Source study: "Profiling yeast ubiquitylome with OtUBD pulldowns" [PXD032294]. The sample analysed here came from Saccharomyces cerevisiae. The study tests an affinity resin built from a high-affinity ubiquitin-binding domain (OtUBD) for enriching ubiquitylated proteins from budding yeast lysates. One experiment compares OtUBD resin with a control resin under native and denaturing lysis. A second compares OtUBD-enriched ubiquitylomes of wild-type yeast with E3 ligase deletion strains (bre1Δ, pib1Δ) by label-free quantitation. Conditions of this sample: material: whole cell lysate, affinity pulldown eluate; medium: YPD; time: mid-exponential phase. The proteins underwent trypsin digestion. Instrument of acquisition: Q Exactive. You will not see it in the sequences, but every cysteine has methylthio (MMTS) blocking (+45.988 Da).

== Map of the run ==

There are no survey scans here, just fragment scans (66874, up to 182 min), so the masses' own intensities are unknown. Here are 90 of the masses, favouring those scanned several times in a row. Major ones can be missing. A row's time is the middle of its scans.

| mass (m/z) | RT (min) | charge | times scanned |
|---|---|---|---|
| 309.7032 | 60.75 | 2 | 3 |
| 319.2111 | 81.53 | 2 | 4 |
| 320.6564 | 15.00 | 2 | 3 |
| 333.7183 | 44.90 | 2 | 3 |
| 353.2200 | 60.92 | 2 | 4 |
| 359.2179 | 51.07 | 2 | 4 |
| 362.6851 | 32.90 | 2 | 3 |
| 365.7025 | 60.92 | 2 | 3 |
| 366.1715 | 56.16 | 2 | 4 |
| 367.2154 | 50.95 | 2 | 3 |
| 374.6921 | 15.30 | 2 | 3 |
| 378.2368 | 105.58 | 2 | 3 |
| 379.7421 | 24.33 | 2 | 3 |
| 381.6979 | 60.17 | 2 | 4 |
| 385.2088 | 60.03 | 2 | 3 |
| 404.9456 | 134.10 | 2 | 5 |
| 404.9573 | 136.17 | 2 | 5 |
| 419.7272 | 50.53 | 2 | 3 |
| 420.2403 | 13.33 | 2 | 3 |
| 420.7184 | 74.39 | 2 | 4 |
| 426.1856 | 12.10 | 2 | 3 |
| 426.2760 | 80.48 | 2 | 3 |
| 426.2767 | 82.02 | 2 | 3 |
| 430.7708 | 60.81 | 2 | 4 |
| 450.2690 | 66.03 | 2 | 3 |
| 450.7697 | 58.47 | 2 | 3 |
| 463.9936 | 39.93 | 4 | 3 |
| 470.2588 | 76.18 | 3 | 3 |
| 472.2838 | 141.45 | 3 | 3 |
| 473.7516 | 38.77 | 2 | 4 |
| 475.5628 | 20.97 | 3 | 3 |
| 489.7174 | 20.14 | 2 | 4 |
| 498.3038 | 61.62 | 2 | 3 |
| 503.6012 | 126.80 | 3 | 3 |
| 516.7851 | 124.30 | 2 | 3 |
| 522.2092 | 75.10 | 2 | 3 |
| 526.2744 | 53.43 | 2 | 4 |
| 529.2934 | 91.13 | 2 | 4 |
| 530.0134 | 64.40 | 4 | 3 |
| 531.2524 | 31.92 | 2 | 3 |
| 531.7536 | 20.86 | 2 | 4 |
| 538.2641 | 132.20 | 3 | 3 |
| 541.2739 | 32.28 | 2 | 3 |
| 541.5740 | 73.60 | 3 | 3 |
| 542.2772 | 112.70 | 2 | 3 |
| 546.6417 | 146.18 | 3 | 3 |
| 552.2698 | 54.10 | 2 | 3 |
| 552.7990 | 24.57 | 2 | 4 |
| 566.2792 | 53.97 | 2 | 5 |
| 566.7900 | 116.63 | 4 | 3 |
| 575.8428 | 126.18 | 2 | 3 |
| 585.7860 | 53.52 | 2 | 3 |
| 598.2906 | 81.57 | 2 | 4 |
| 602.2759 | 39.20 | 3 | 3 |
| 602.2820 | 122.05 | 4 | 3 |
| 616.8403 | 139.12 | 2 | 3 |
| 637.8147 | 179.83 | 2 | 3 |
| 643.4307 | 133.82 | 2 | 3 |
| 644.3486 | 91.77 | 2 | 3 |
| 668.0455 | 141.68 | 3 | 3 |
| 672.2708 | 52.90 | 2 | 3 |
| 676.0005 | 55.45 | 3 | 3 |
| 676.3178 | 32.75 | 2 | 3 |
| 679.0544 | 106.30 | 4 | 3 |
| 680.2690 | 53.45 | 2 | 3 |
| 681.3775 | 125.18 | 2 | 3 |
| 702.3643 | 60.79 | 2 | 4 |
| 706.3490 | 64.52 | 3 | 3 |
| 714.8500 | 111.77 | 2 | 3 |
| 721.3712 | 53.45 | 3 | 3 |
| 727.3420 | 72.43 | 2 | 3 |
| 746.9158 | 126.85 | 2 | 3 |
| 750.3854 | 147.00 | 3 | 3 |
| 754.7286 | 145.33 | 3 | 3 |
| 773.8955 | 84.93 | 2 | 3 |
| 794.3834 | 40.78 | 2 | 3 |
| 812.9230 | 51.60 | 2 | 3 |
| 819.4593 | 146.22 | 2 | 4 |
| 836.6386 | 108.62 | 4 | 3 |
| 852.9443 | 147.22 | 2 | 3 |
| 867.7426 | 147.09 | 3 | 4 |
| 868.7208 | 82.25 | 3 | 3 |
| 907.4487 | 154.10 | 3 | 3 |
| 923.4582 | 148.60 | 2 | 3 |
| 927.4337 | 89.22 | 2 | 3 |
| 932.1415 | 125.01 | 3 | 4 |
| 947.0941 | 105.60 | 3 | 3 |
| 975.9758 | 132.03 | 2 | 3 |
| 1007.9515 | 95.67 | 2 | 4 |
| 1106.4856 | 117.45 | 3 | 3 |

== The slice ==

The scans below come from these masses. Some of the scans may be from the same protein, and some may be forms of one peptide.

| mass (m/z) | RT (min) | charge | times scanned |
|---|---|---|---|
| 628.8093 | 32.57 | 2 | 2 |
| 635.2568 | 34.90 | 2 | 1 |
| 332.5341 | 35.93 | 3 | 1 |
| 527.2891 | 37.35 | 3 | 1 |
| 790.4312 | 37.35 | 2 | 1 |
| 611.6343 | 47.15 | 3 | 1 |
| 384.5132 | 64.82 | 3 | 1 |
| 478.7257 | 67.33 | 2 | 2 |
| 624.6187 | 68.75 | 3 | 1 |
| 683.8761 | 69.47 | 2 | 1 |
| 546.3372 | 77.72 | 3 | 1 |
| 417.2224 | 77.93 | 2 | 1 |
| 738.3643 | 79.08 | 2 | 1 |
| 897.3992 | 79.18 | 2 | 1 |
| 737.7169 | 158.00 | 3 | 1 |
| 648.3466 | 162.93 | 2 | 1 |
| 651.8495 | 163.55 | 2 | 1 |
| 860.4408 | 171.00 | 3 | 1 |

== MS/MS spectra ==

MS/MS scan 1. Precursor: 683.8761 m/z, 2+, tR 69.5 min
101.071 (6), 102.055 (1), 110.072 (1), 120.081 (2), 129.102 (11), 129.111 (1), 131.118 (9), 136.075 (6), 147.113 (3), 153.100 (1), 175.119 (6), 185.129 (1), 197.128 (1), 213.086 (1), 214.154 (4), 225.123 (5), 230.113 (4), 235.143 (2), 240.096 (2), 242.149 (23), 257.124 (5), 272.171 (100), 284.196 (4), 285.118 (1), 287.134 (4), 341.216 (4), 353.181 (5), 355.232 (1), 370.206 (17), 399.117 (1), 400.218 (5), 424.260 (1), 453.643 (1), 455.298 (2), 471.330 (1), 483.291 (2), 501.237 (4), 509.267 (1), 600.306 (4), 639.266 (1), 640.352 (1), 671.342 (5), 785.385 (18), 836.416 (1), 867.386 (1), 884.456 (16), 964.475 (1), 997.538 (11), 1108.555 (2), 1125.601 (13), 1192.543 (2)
Peptide candidates:
- IQQLVNAVNDPR: near certain
From: Exportin-T (LOS1, P33418)
Marked peaks:
272.17: y_2
242.15: b_2
785.39: y_7
370.21: b_3
884.46: y_8
1125.60: y_10
997.54: y_9
101.07: Q immonium
175.12: y_1
353.18: b_3-17
257.12: QQ internal
225.12: b_2-17
671.34: y_6
600.31: y_5
214.15: a_2
341.22: QLV internal
501.24: y_4
483.29: b_4
455.30: a_4
213.09: DP internal

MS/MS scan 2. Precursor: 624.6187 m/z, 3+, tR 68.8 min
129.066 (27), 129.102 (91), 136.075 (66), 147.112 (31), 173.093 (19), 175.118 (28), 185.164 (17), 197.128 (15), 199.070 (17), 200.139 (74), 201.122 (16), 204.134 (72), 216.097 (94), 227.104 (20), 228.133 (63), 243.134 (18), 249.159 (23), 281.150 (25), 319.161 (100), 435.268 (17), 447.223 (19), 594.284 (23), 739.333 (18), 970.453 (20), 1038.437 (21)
Peptide candidates:
- TNFDLKDENSNFQN[+0.9840]GK: very likely
From: Ribonuclease 3 (RNT1, Q02555)
Marked peaks:
319.16: y_3
216.10: b_2
129.10: y_1-18
204.13: y_2
147.11: y_1
594.28: y_5
1038.44: y_9
447.22: y_4
199.07: b_2-17

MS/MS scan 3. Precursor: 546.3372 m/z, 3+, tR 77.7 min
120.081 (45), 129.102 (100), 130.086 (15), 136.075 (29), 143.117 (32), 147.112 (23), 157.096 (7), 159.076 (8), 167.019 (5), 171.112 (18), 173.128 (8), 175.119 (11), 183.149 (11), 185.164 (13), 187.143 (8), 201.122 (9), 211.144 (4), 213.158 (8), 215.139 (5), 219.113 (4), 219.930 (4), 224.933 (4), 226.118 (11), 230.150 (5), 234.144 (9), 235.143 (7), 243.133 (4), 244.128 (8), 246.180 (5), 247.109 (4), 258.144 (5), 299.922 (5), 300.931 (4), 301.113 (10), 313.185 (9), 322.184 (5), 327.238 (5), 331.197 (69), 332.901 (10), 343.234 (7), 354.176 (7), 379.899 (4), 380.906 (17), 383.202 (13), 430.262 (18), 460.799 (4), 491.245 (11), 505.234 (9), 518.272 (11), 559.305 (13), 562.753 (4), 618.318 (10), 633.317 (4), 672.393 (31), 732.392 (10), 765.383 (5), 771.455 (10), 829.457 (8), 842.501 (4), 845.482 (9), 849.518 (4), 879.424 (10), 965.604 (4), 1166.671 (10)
Peptide candidates:
- KLTKPINAVIEVPSK: near certain
From: Protein SCP160 (SCP160, P06105)
Marked peaks:
129.10: y_1-18
331.20: y_3
672.39: y_6
147.11: y_1
430.26: y_4
130.09: y_1-17
559.31: y_5
771.46: y_7
1166.67: y_11
313.19: y_3-18
234.14: y_2
343.23: b_3
157.10: y_3-18^2+
849.52: b_8-17
842.50: y_8
965.60: b_9

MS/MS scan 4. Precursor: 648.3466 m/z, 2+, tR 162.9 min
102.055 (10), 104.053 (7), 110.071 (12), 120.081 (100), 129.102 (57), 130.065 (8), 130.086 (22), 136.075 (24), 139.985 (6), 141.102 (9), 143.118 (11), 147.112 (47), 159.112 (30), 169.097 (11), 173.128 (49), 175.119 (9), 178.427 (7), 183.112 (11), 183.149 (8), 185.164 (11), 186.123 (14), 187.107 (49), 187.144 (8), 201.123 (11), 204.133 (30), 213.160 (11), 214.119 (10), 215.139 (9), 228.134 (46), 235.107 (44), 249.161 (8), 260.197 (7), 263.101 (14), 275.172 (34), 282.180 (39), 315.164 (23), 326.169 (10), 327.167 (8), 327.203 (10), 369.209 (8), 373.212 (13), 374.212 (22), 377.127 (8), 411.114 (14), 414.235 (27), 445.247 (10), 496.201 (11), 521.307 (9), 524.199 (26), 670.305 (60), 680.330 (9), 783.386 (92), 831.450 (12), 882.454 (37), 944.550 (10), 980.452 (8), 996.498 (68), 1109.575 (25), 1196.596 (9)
Peptide candidates:
- VSLNVLCNFIK: near certain
From: Exportin-T (LOS1, P33418)
Marked peaks:
120.08: F immonium
783.39: y_6
996.50: y_8
670.31: y_5
129.10: y_1-18
187.11: b_2
173.13: SL-28 internal
147.11: y_1
228.13: LN internal
282.18: b_3-18
882.45: y_7
159.11: a_2
414.24: b_4
524.20: LCNF internal
1109.58: y_9
315.16: SLN internal
130.09: y_1-17
411.11: CNF internal
186.12: NV-28 internal
201.12: SL internal
213.16: VL internal
183.11: SL-18 internal
185.16: VL-28 internal
169.10: b_2-18
327.20: LNV internal
214.12: NV internal
521.31: y_4
260.20: y_2

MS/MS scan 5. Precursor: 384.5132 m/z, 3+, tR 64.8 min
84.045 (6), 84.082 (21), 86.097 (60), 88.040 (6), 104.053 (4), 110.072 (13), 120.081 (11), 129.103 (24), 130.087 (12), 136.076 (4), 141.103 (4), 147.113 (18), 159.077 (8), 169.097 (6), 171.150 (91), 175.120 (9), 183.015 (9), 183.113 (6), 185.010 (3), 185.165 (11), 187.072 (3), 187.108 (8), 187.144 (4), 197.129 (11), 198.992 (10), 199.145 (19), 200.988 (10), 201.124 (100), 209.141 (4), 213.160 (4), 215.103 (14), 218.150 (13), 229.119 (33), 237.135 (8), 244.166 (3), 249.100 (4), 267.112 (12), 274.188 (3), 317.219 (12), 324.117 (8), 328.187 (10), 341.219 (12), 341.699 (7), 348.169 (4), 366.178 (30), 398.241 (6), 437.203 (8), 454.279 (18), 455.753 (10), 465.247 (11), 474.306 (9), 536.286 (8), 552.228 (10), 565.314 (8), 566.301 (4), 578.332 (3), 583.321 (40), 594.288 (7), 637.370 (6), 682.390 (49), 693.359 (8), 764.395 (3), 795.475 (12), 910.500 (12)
Peptide candidates:
- QLDDKDICR: very likely
From: Vacuolar transporter chaperone complex subunit 4 (VTC4, P47075)
Marked peaks:
86.10: L/I immonium
84.08: K-17 immonium
552.23: y_4
175.12: y_1
437.20: y_3
324.12: y_2
88.04: D immonium
84.05: Q-17 immonium

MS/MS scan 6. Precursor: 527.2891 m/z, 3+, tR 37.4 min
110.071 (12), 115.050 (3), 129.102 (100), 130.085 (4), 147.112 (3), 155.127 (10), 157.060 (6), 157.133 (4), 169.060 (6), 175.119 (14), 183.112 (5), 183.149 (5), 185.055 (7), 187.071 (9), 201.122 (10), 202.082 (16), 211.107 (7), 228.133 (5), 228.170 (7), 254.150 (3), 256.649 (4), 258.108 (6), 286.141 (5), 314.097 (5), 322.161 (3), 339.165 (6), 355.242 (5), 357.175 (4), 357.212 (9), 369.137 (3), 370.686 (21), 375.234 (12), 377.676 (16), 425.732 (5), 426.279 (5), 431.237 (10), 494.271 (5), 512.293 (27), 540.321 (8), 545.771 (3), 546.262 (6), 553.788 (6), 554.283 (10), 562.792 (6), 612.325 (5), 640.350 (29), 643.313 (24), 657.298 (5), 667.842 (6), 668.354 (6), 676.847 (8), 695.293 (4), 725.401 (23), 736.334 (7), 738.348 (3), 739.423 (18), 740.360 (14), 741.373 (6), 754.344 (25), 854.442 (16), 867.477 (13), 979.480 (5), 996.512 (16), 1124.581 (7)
Peptide candidates:
- VKEVQEQVQHTVR: near certain
From: Vacuolar transporter chaperone complex subunit 4 (VTC4, P47075)
Marked peaks:
640.35: y_5
512.29: y_4
739.42: y_6
996.51: y_8
175.12: y_1
867.48: y_7
375.23: y_3
110.07: H immonium
554.28: y_9-17^2+
357.21: b_3
676.85: y_11^2+
228.17: b_2
1124.58: y_9
553.79: y_9-18^2+
562.79: y_9^2+
667.84: y_11-18^2+
339.17: EVQ-18 internal
612.33: y_10^2+
425.73: y_7-17^2+
256.65: y_4^2+
357.18: EVQ internal

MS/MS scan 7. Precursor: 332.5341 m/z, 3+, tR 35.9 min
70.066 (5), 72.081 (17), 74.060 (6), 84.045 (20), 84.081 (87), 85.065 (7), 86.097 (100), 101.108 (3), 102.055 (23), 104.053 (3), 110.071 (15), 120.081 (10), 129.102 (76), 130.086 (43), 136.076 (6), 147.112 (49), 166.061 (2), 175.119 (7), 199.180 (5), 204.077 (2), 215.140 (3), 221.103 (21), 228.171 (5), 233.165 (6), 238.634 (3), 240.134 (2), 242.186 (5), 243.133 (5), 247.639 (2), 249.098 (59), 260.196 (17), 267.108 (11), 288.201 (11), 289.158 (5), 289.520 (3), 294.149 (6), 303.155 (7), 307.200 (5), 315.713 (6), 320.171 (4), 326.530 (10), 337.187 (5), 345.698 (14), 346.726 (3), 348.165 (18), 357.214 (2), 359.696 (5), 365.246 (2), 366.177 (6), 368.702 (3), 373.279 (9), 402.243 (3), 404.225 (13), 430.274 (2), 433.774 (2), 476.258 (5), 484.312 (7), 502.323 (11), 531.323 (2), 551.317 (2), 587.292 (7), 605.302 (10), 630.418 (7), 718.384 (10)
Peptide candidates:
- EHVKELLK: near certain
From: Large ribosomal subunit protein uL1A (RPL1A, P0CX43)
Marked peaks:
86.10: L/I immonium
84.08: K-17 immonium
129.10: y_1-18
249.10: b_2-18
147.11: y_1
130.09: y_1-17
102.06: a_1
84.05: E-18 immonium
348.17: b_3-18
72.08: V immonium
260.20: y_2
110.07: H immonium
502.32: y_4
267.11: b_2
605.30: b_5-18
718.38: b_6-18
326.53: prec-18^3+
373.28: y_3
630.42: y_5
484.31: y_4-18
303.16: b_5-18^2+
366.18: b_3
74.06: y_1^2+
315.71: y_5^2+
307.20: y_5-17^2+
359.70: b_6-18^2+
243.13: EL internal
228.17: VK internal
476.26: b_4-18
242.19: y_2-18
215.14: EL-28 internal
238.63: b_4-18^2+
101.11: K immonium
368.70: b_6^2+
289.52: y_7^3+
247.64: b_4^2+
433.77: y_7^2+
357.21: VKE internal
365.25: y_6^2+

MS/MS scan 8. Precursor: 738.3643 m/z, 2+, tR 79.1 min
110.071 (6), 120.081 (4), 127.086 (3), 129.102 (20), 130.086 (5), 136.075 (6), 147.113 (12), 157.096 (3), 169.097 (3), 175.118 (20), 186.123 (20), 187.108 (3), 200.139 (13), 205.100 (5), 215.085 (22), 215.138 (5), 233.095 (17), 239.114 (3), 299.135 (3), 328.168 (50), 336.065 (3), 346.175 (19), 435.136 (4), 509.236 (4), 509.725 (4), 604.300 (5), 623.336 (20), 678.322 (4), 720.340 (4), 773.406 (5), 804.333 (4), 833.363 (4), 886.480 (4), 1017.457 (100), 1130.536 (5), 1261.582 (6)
Peptide candidates:
- MTILPSNDNSVER: near certain
From: Ubiquitin ligase-binding protein BUL2 (BUL2, Q03758)
Marked peaks:
1017.46: y_9
328.17: b_3-18
215.09: b_2-18
175.12: y_1
346.18: b_3
233.10: b_2
604.30: y_5
205.10: a_2
1130.54: y_10
215.14: TI internal
833.36: y_7
509.24: y_9^2+
299.14: PSN internal
187.11: SV internal
169.10: SV-18 internal

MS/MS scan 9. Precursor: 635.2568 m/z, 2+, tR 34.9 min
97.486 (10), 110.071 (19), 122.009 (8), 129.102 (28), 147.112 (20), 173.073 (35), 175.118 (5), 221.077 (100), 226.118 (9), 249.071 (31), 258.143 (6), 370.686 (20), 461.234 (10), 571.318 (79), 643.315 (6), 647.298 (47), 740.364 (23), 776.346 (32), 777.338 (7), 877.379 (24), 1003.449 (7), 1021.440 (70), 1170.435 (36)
Peptide candidates:
- VCGSTEGENAEK: near certain
From: Protein SCP160 (SCP160, P06105)
Marked peaks:
221.08: a_2
1021.44: y_10
647.30: y_6
1170.44: y_11
776.35: y_7
249.07: b_2
129.10: y_1-18
877.38: y_8
147.11: y_1
461.23: y_4
258.14: y_2-18

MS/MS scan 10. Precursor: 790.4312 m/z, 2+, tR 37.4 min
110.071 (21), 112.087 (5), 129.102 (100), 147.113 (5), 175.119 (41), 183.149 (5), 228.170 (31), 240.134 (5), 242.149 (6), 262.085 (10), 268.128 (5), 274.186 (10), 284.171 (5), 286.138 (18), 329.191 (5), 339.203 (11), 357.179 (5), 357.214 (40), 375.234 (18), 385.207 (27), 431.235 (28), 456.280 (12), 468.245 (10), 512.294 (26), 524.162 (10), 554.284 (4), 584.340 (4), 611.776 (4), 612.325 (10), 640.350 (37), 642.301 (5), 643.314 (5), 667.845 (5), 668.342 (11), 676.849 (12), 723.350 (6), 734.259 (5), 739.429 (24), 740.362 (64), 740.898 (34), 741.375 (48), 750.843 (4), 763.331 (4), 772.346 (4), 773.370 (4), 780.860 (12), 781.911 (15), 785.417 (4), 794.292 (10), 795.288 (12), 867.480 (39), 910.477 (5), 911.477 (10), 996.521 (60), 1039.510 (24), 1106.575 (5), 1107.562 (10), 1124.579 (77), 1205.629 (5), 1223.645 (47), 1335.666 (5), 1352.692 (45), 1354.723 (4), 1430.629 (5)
Same neutral mass as scan 6, at another charge and at about the same time. Recurring here: that scan's y_4, y_5, y_6, y_7, y_8, y_9, y_10^2+ and y_11^2+.
Peptide candidates:
- VKEVQEQVQHTVR: near certain
From: Vacuolar transporter chaperone complex subunit 4 (VTC4, P47075)
Marked peaks:
1124.58: y_9
996.52: y_8
1223.65: y_10
1352.69: y_11
175.12: y_1
357.21: b_3
867.48: y_7
640.35: y_5
740.90: y_12^2+
228.17: b_2
512.29: y_4
739.43: y_6
110.07: H immonium
375.23: y_3
781.91: prec-17^2+
676.85: y_11^2+
456.28: b_4
668.34: y_11-17^2+
339.20: b_3-18
612.33: y_10^2+
1107.56: y_9-17
274.19: y_2
667.85: y_11-18^2+
1205.63: b_10
357.18: EVQ internal
1106.58: y_9-18
1335.67: y_11-17
112.09: R-17 immonium
584.34: b_5
554.28: y_9-17^2+

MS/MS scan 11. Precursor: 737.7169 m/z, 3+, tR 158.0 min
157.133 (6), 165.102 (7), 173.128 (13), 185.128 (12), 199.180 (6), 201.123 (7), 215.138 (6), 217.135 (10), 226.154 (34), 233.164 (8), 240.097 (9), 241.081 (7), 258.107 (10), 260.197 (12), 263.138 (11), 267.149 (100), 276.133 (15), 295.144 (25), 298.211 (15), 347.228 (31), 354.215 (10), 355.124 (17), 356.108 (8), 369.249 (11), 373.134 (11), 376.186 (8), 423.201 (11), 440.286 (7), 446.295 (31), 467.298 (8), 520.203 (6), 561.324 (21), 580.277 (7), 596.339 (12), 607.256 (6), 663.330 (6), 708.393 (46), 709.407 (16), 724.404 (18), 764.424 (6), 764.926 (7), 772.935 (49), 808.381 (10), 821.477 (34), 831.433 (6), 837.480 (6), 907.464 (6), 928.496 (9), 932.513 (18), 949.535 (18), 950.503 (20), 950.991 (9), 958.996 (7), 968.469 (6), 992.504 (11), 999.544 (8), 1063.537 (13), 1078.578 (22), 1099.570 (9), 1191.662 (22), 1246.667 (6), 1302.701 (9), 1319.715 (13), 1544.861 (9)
Peptide candidates:
- FFQEDPKQLEQLFDVSLK: near certain
From: V-type proton ATPase subunit H (VMA13, P41807)
Marked peaks:
267.15: a_2
772.94: y_13^2+
708.39: y_6
226.15: PK internal
821.48: y_7
446.30: y_4
347.23: y_3
295.14: b_2
1191.66: y_10
1078.58: y_9
561.32: y_5
949.54: y_8
724.40: y_12^2+
932.51: y_8-17
355.12: QED-18 internal
276.13: FQ internal
1319.72: y_11
173.13: SL-28 internal
596.34: y_10^2+
260.20: y_2
373.13: QED internal
423.20: b_3
354.22: PKQ internal
258.11: QE internal
1302.70: y_11-17
1544.86: y_13
240.10: QE-18 internal
467.30: PKQL internal
376.19: LFD internal
959.00: y_16^2+
764.93: y_13-17^2+ isotope
201.12: SL internal
764.42: y_13-17^2+
520.20: FQED internal
215.14: y_4-17^2+

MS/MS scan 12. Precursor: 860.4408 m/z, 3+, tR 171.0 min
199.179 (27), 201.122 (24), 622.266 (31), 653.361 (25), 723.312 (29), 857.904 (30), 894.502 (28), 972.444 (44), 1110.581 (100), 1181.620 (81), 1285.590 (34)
Peptide candidates:
- KPM[+15.9949]NEIENLEALASEIQYVMLK: very likely
From: Vacuolar transporter chaperone complex subunit 4 (VTC4, P47075)
Marked peaks:
1110.58: y_9
1181.62: y_10
972.44: b_8
1285.59: b_11
894.50: y_7
653.36: y_5

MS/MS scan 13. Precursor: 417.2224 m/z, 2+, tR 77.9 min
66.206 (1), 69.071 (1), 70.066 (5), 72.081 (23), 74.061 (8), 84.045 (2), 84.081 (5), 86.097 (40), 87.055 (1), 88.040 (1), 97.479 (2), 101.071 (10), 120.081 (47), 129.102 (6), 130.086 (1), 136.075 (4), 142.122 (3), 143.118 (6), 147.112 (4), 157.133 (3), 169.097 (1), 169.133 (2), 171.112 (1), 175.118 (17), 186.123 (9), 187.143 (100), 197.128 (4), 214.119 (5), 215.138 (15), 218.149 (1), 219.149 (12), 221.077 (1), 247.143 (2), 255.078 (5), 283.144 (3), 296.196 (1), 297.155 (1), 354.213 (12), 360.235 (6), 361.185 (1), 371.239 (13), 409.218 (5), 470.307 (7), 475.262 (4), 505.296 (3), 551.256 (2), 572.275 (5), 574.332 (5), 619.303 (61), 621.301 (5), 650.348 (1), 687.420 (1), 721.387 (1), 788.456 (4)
Peptide candidates:
- TICVPVR: very likely
From: Vacuolar transporter chaperone complex subunit 4 (VTC4, P47075)
Marked peaks:
187.14: a_2
619.30: y_5
86.10: L/I immonium
72.08: V immonium
175.12: y_1
215.14: b_2
371.24: y_3
354.21: y_3-17
74.06: a_1
470.31: y_4
70.07: P immonium
197.13: b_2-18
296.20: VPV internal

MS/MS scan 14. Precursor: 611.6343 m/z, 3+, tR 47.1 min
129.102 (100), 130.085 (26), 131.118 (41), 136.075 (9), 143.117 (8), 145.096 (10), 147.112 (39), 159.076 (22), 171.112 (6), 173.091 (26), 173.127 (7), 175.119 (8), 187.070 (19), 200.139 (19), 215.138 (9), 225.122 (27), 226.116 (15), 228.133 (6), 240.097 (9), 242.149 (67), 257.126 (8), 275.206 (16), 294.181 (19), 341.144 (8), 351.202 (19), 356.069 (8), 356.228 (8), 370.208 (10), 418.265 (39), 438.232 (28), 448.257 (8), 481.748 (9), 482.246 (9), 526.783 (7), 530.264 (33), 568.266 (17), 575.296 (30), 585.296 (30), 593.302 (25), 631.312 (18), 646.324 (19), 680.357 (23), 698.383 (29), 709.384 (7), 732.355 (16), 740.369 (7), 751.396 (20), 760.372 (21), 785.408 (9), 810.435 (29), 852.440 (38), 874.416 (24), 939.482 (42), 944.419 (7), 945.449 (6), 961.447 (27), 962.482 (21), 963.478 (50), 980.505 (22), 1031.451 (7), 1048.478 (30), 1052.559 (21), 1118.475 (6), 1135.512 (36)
Peptide candidates:
- KNIGDGLSSSNNAHSGFK: near certain
From: V-type proton ATPase subunit H (VMA13, P41807)
Marked peaks:
129.10: y_1-18
147.11: y_1
1135.51: y_11
575.30: y_5
585.30: b_6
1048.48: y_10
698.38: b_7
438.23: y_4
961.45: y_9
130.09: y_1-17
874.42: y_8
760.37: y_7
646.32: y_6
351.20: y_3
294.18: y_2
568.27: y_11^2+
226.12: b_2-17
785.41: b_8
356.23: b_3
944.42: y_9-17
1031.45: y_10-17
1118.48: y_11-17

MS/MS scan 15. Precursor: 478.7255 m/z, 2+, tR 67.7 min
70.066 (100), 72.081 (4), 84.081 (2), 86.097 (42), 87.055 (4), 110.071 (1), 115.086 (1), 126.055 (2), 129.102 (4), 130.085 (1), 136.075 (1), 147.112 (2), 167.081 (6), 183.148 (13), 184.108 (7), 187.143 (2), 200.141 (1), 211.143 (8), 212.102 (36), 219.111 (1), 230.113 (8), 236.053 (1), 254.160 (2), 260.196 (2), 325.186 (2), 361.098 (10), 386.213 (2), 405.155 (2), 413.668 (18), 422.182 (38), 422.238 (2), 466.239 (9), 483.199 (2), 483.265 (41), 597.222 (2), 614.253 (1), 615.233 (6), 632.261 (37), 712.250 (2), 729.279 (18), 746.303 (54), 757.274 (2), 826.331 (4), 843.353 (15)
Peptide candidates:
- LPNCPRPN: near certain
From: Large ribosomal subunit protein uL1A (RPL1A, P0CX43)
Marked peaks:
70.07: P immonium
746.30: y_6
86.10: L/I immonium
483.27: y_4
422.18: y_7^2+
632.26: y_5
212.10: y_2-18
729.28: y_6-17
413.67: y_7-17^2+
843.35: y_7
183.15: a_2
361.10: PNC internal
466.24: y_4-17
211.14: b_2
230.11: y_2
615.23: y_5-17
826.33: y_7-17
87.06: N immonium
254.16: PR internal
325.19: b_3
386.21: y_3
614.25: PNCPR internal

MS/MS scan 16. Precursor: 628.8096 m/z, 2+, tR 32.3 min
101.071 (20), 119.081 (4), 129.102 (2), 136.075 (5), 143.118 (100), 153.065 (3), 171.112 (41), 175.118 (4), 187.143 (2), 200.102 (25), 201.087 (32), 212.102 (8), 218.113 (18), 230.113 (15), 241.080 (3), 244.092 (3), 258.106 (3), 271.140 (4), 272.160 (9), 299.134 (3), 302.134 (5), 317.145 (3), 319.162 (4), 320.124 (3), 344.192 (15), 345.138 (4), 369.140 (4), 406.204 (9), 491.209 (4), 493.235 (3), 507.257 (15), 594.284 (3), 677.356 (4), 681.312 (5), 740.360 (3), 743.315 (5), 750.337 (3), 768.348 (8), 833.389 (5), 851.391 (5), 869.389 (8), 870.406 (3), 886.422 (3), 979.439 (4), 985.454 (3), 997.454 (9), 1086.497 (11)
Peptide candidates:
- AVTK[+114.0429]YSSSTQA: very likely
From: Histone H2B.2 (HTB2, P02294) (or a close relative)
Marked peaks:
143.12: a_2
171.11: b_2
201.09: y_2-17
200.10: y_2-18
101.07: Q immonium
218.11: y_2
230.11: TQ internal
344.19: TK[+114.0429] internal
507.26: TK[+114.0429]Y internal
1086.50: y_9
406.20: K[+114.0429]Y internal
272.16: b_3
212.10: TQ-18 internal
302.13: y_3-17
743.32: y_7
136.08: Y immonium
677.36: b_5
319.16: y_3
594.28: TK[+114.0429]YS internal
985.45: y_8
317.15: STQ internal
299.13: STQ-18 internal
493.24: y_5

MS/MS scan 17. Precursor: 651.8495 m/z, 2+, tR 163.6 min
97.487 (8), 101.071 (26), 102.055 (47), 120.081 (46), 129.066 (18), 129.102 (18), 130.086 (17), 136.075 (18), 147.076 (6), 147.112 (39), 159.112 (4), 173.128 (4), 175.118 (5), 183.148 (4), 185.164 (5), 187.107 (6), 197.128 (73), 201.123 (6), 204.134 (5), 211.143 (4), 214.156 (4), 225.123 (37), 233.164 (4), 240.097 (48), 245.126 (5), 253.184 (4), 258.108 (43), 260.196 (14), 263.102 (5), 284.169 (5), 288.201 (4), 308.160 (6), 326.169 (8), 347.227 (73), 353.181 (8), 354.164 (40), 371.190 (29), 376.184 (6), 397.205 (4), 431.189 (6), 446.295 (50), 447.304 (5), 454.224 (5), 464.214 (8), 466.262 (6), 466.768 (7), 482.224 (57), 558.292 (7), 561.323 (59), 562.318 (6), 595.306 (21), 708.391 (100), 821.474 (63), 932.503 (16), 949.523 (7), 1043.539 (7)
Against scan 11, the neutral mass is about 908.44 Da lighter. Recurring here: that scan's y_2, y_3, y_4, y_5, y_6 and y_7.
Peptide candidates:
- [-17.0265]-QLEQLFDVSLK: near certain
From: V-type proton ATPase subunit H (VMA13, P41807)
Marked peaks:
708.39: y_6
197.13: a_2
347.23: y_3
821.47: y_7
561.32: y_5
482.22: b_4
446.30: y_4
240.10: EQ-18 internal
102.06: E immonium
120.08: F immonium
258.11: EQ internal
354.16: b_3
147.11: y_1
225.12: b_2
371.19: LEQ internal
101.07: Q immonium
595.31: b_5
129.10: y_1-18
130.09: y_1-17
932.50: y_8-17
260.20: y_2
326.17: a_3
464.21: b_4-18
353.18: LEQ-18 internal
466.77: y_8-18^2+ isotope
201.12: SL internal
466.26: y_8-18^2+
376.18: LFD internal
187.11: VS internal
263.10: FD internal
159.11: VS-28 internal
173.13: SL-28 internal

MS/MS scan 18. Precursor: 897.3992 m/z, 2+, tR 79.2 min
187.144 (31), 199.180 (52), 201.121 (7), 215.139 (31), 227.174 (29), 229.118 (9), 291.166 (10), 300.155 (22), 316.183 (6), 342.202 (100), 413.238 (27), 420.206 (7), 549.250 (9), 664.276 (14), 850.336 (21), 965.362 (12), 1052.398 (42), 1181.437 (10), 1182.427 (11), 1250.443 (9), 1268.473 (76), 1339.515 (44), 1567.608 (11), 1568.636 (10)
Peptide candidates:
- LLDLASESDGEDEEGSK: near certain
From: ATP-dependent permease MDL1, mitochondrial (MDL1, P33310)
Marked peaks:
342.20: b_3
1268.47: y_12
199.18: a_2
1339.52: y_13
1052.40: y_10
227.17: b_2
413.24: LDLA internal
300.16: DLA internal
850.34: y_8
664.28: y_6
965.36: y_9
1567.61: y_15
291.17: y_3
1181.44: y_11
229.12: LD internal
1250.44: y_12-18
549.25: y_5
420.21: y_4
201.12: LD-28 internal

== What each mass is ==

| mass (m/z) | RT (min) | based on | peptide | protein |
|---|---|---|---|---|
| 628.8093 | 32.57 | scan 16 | AVTK[+114.0429]YSSSTQA | HTB2 (or a close relative) |
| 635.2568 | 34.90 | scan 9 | VCGSTEGENAEK | SCP160 |
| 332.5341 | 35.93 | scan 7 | EHVKELLK | RPL1A |
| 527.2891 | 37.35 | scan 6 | VKEVQEQVQHTVR | VTC4 |
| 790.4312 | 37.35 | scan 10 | VKEVQEQVQHTVR | VTC4 |
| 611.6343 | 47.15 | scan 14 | KNIGDGLSSSNNAHSGFK | VMA13 |
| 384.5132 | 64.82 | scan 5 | QLDDKDICR | VTC4 |
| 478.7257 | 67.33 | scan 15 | LPNCPRPN | RPL1A |
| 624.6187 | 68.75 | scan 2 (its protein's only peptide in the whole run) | TNFDLKDENSNFQN[+0.9840]GK | RNT1 (rests on one peptide) |
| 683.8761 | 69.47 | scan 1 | IQQLVNAVNDPR | LOS1 |
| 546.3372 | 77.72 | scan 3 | KLTKPINAVIEVPSK | SCP160 |
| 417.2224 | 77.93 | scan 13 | TICVPVR | VTC4 |
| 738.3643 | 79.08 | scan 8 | MTILPSNDNSVER | BUL2 |
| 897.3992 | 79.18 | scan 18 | LLDLASESDGEDEEGSK | MDL1 |
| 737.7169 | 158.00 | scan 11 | FFQEDPKQLEQLFDVSLK | VMA13 |
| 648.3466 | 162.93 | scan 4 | VSLNVLCNFIK | LOS1 |
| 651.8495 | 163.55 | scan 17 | [-17.0265]-QLEQLFDVSLK | VMA13 |
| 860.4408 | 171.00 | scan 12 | KPM[+15.9949]NEIENLEALASEIQYVMLK | VTC4 |

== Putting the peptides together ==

- Scans 1 and 4: 2 peptides of Exportin-T (LOS1, P33418). These scans cover residues 5-16 and 958-968 of its 1100 residues.
- Scans 3 and 9: 2 peptides of Protein SCP160 (SCP160, P06105). These scans cover residues 173-187 and 1066-1077 of its 1222 residues.
- Scans 5, 6, 10, 12 and 13: 4 peptides of Vacuolar transporter chaperone complex subunit 4 (VTC4, P47075). These scans cover residues 74-86, 327-348, 411-419 and 612-618 of its 721 residues.
- Scans 7 and 15: 2 peptides of Large ribosomal subunit protein uL1A (RPL1A, P0CX43). These scans cover residues 11-18 and 55-62 of its 217 residues.
- Scans 11, 14 and 17: 3 peptides of V-type proton ATPase subunit H (VMA13, P41807). These scans cover residues 54-71 and 116-133 of its 478 residues.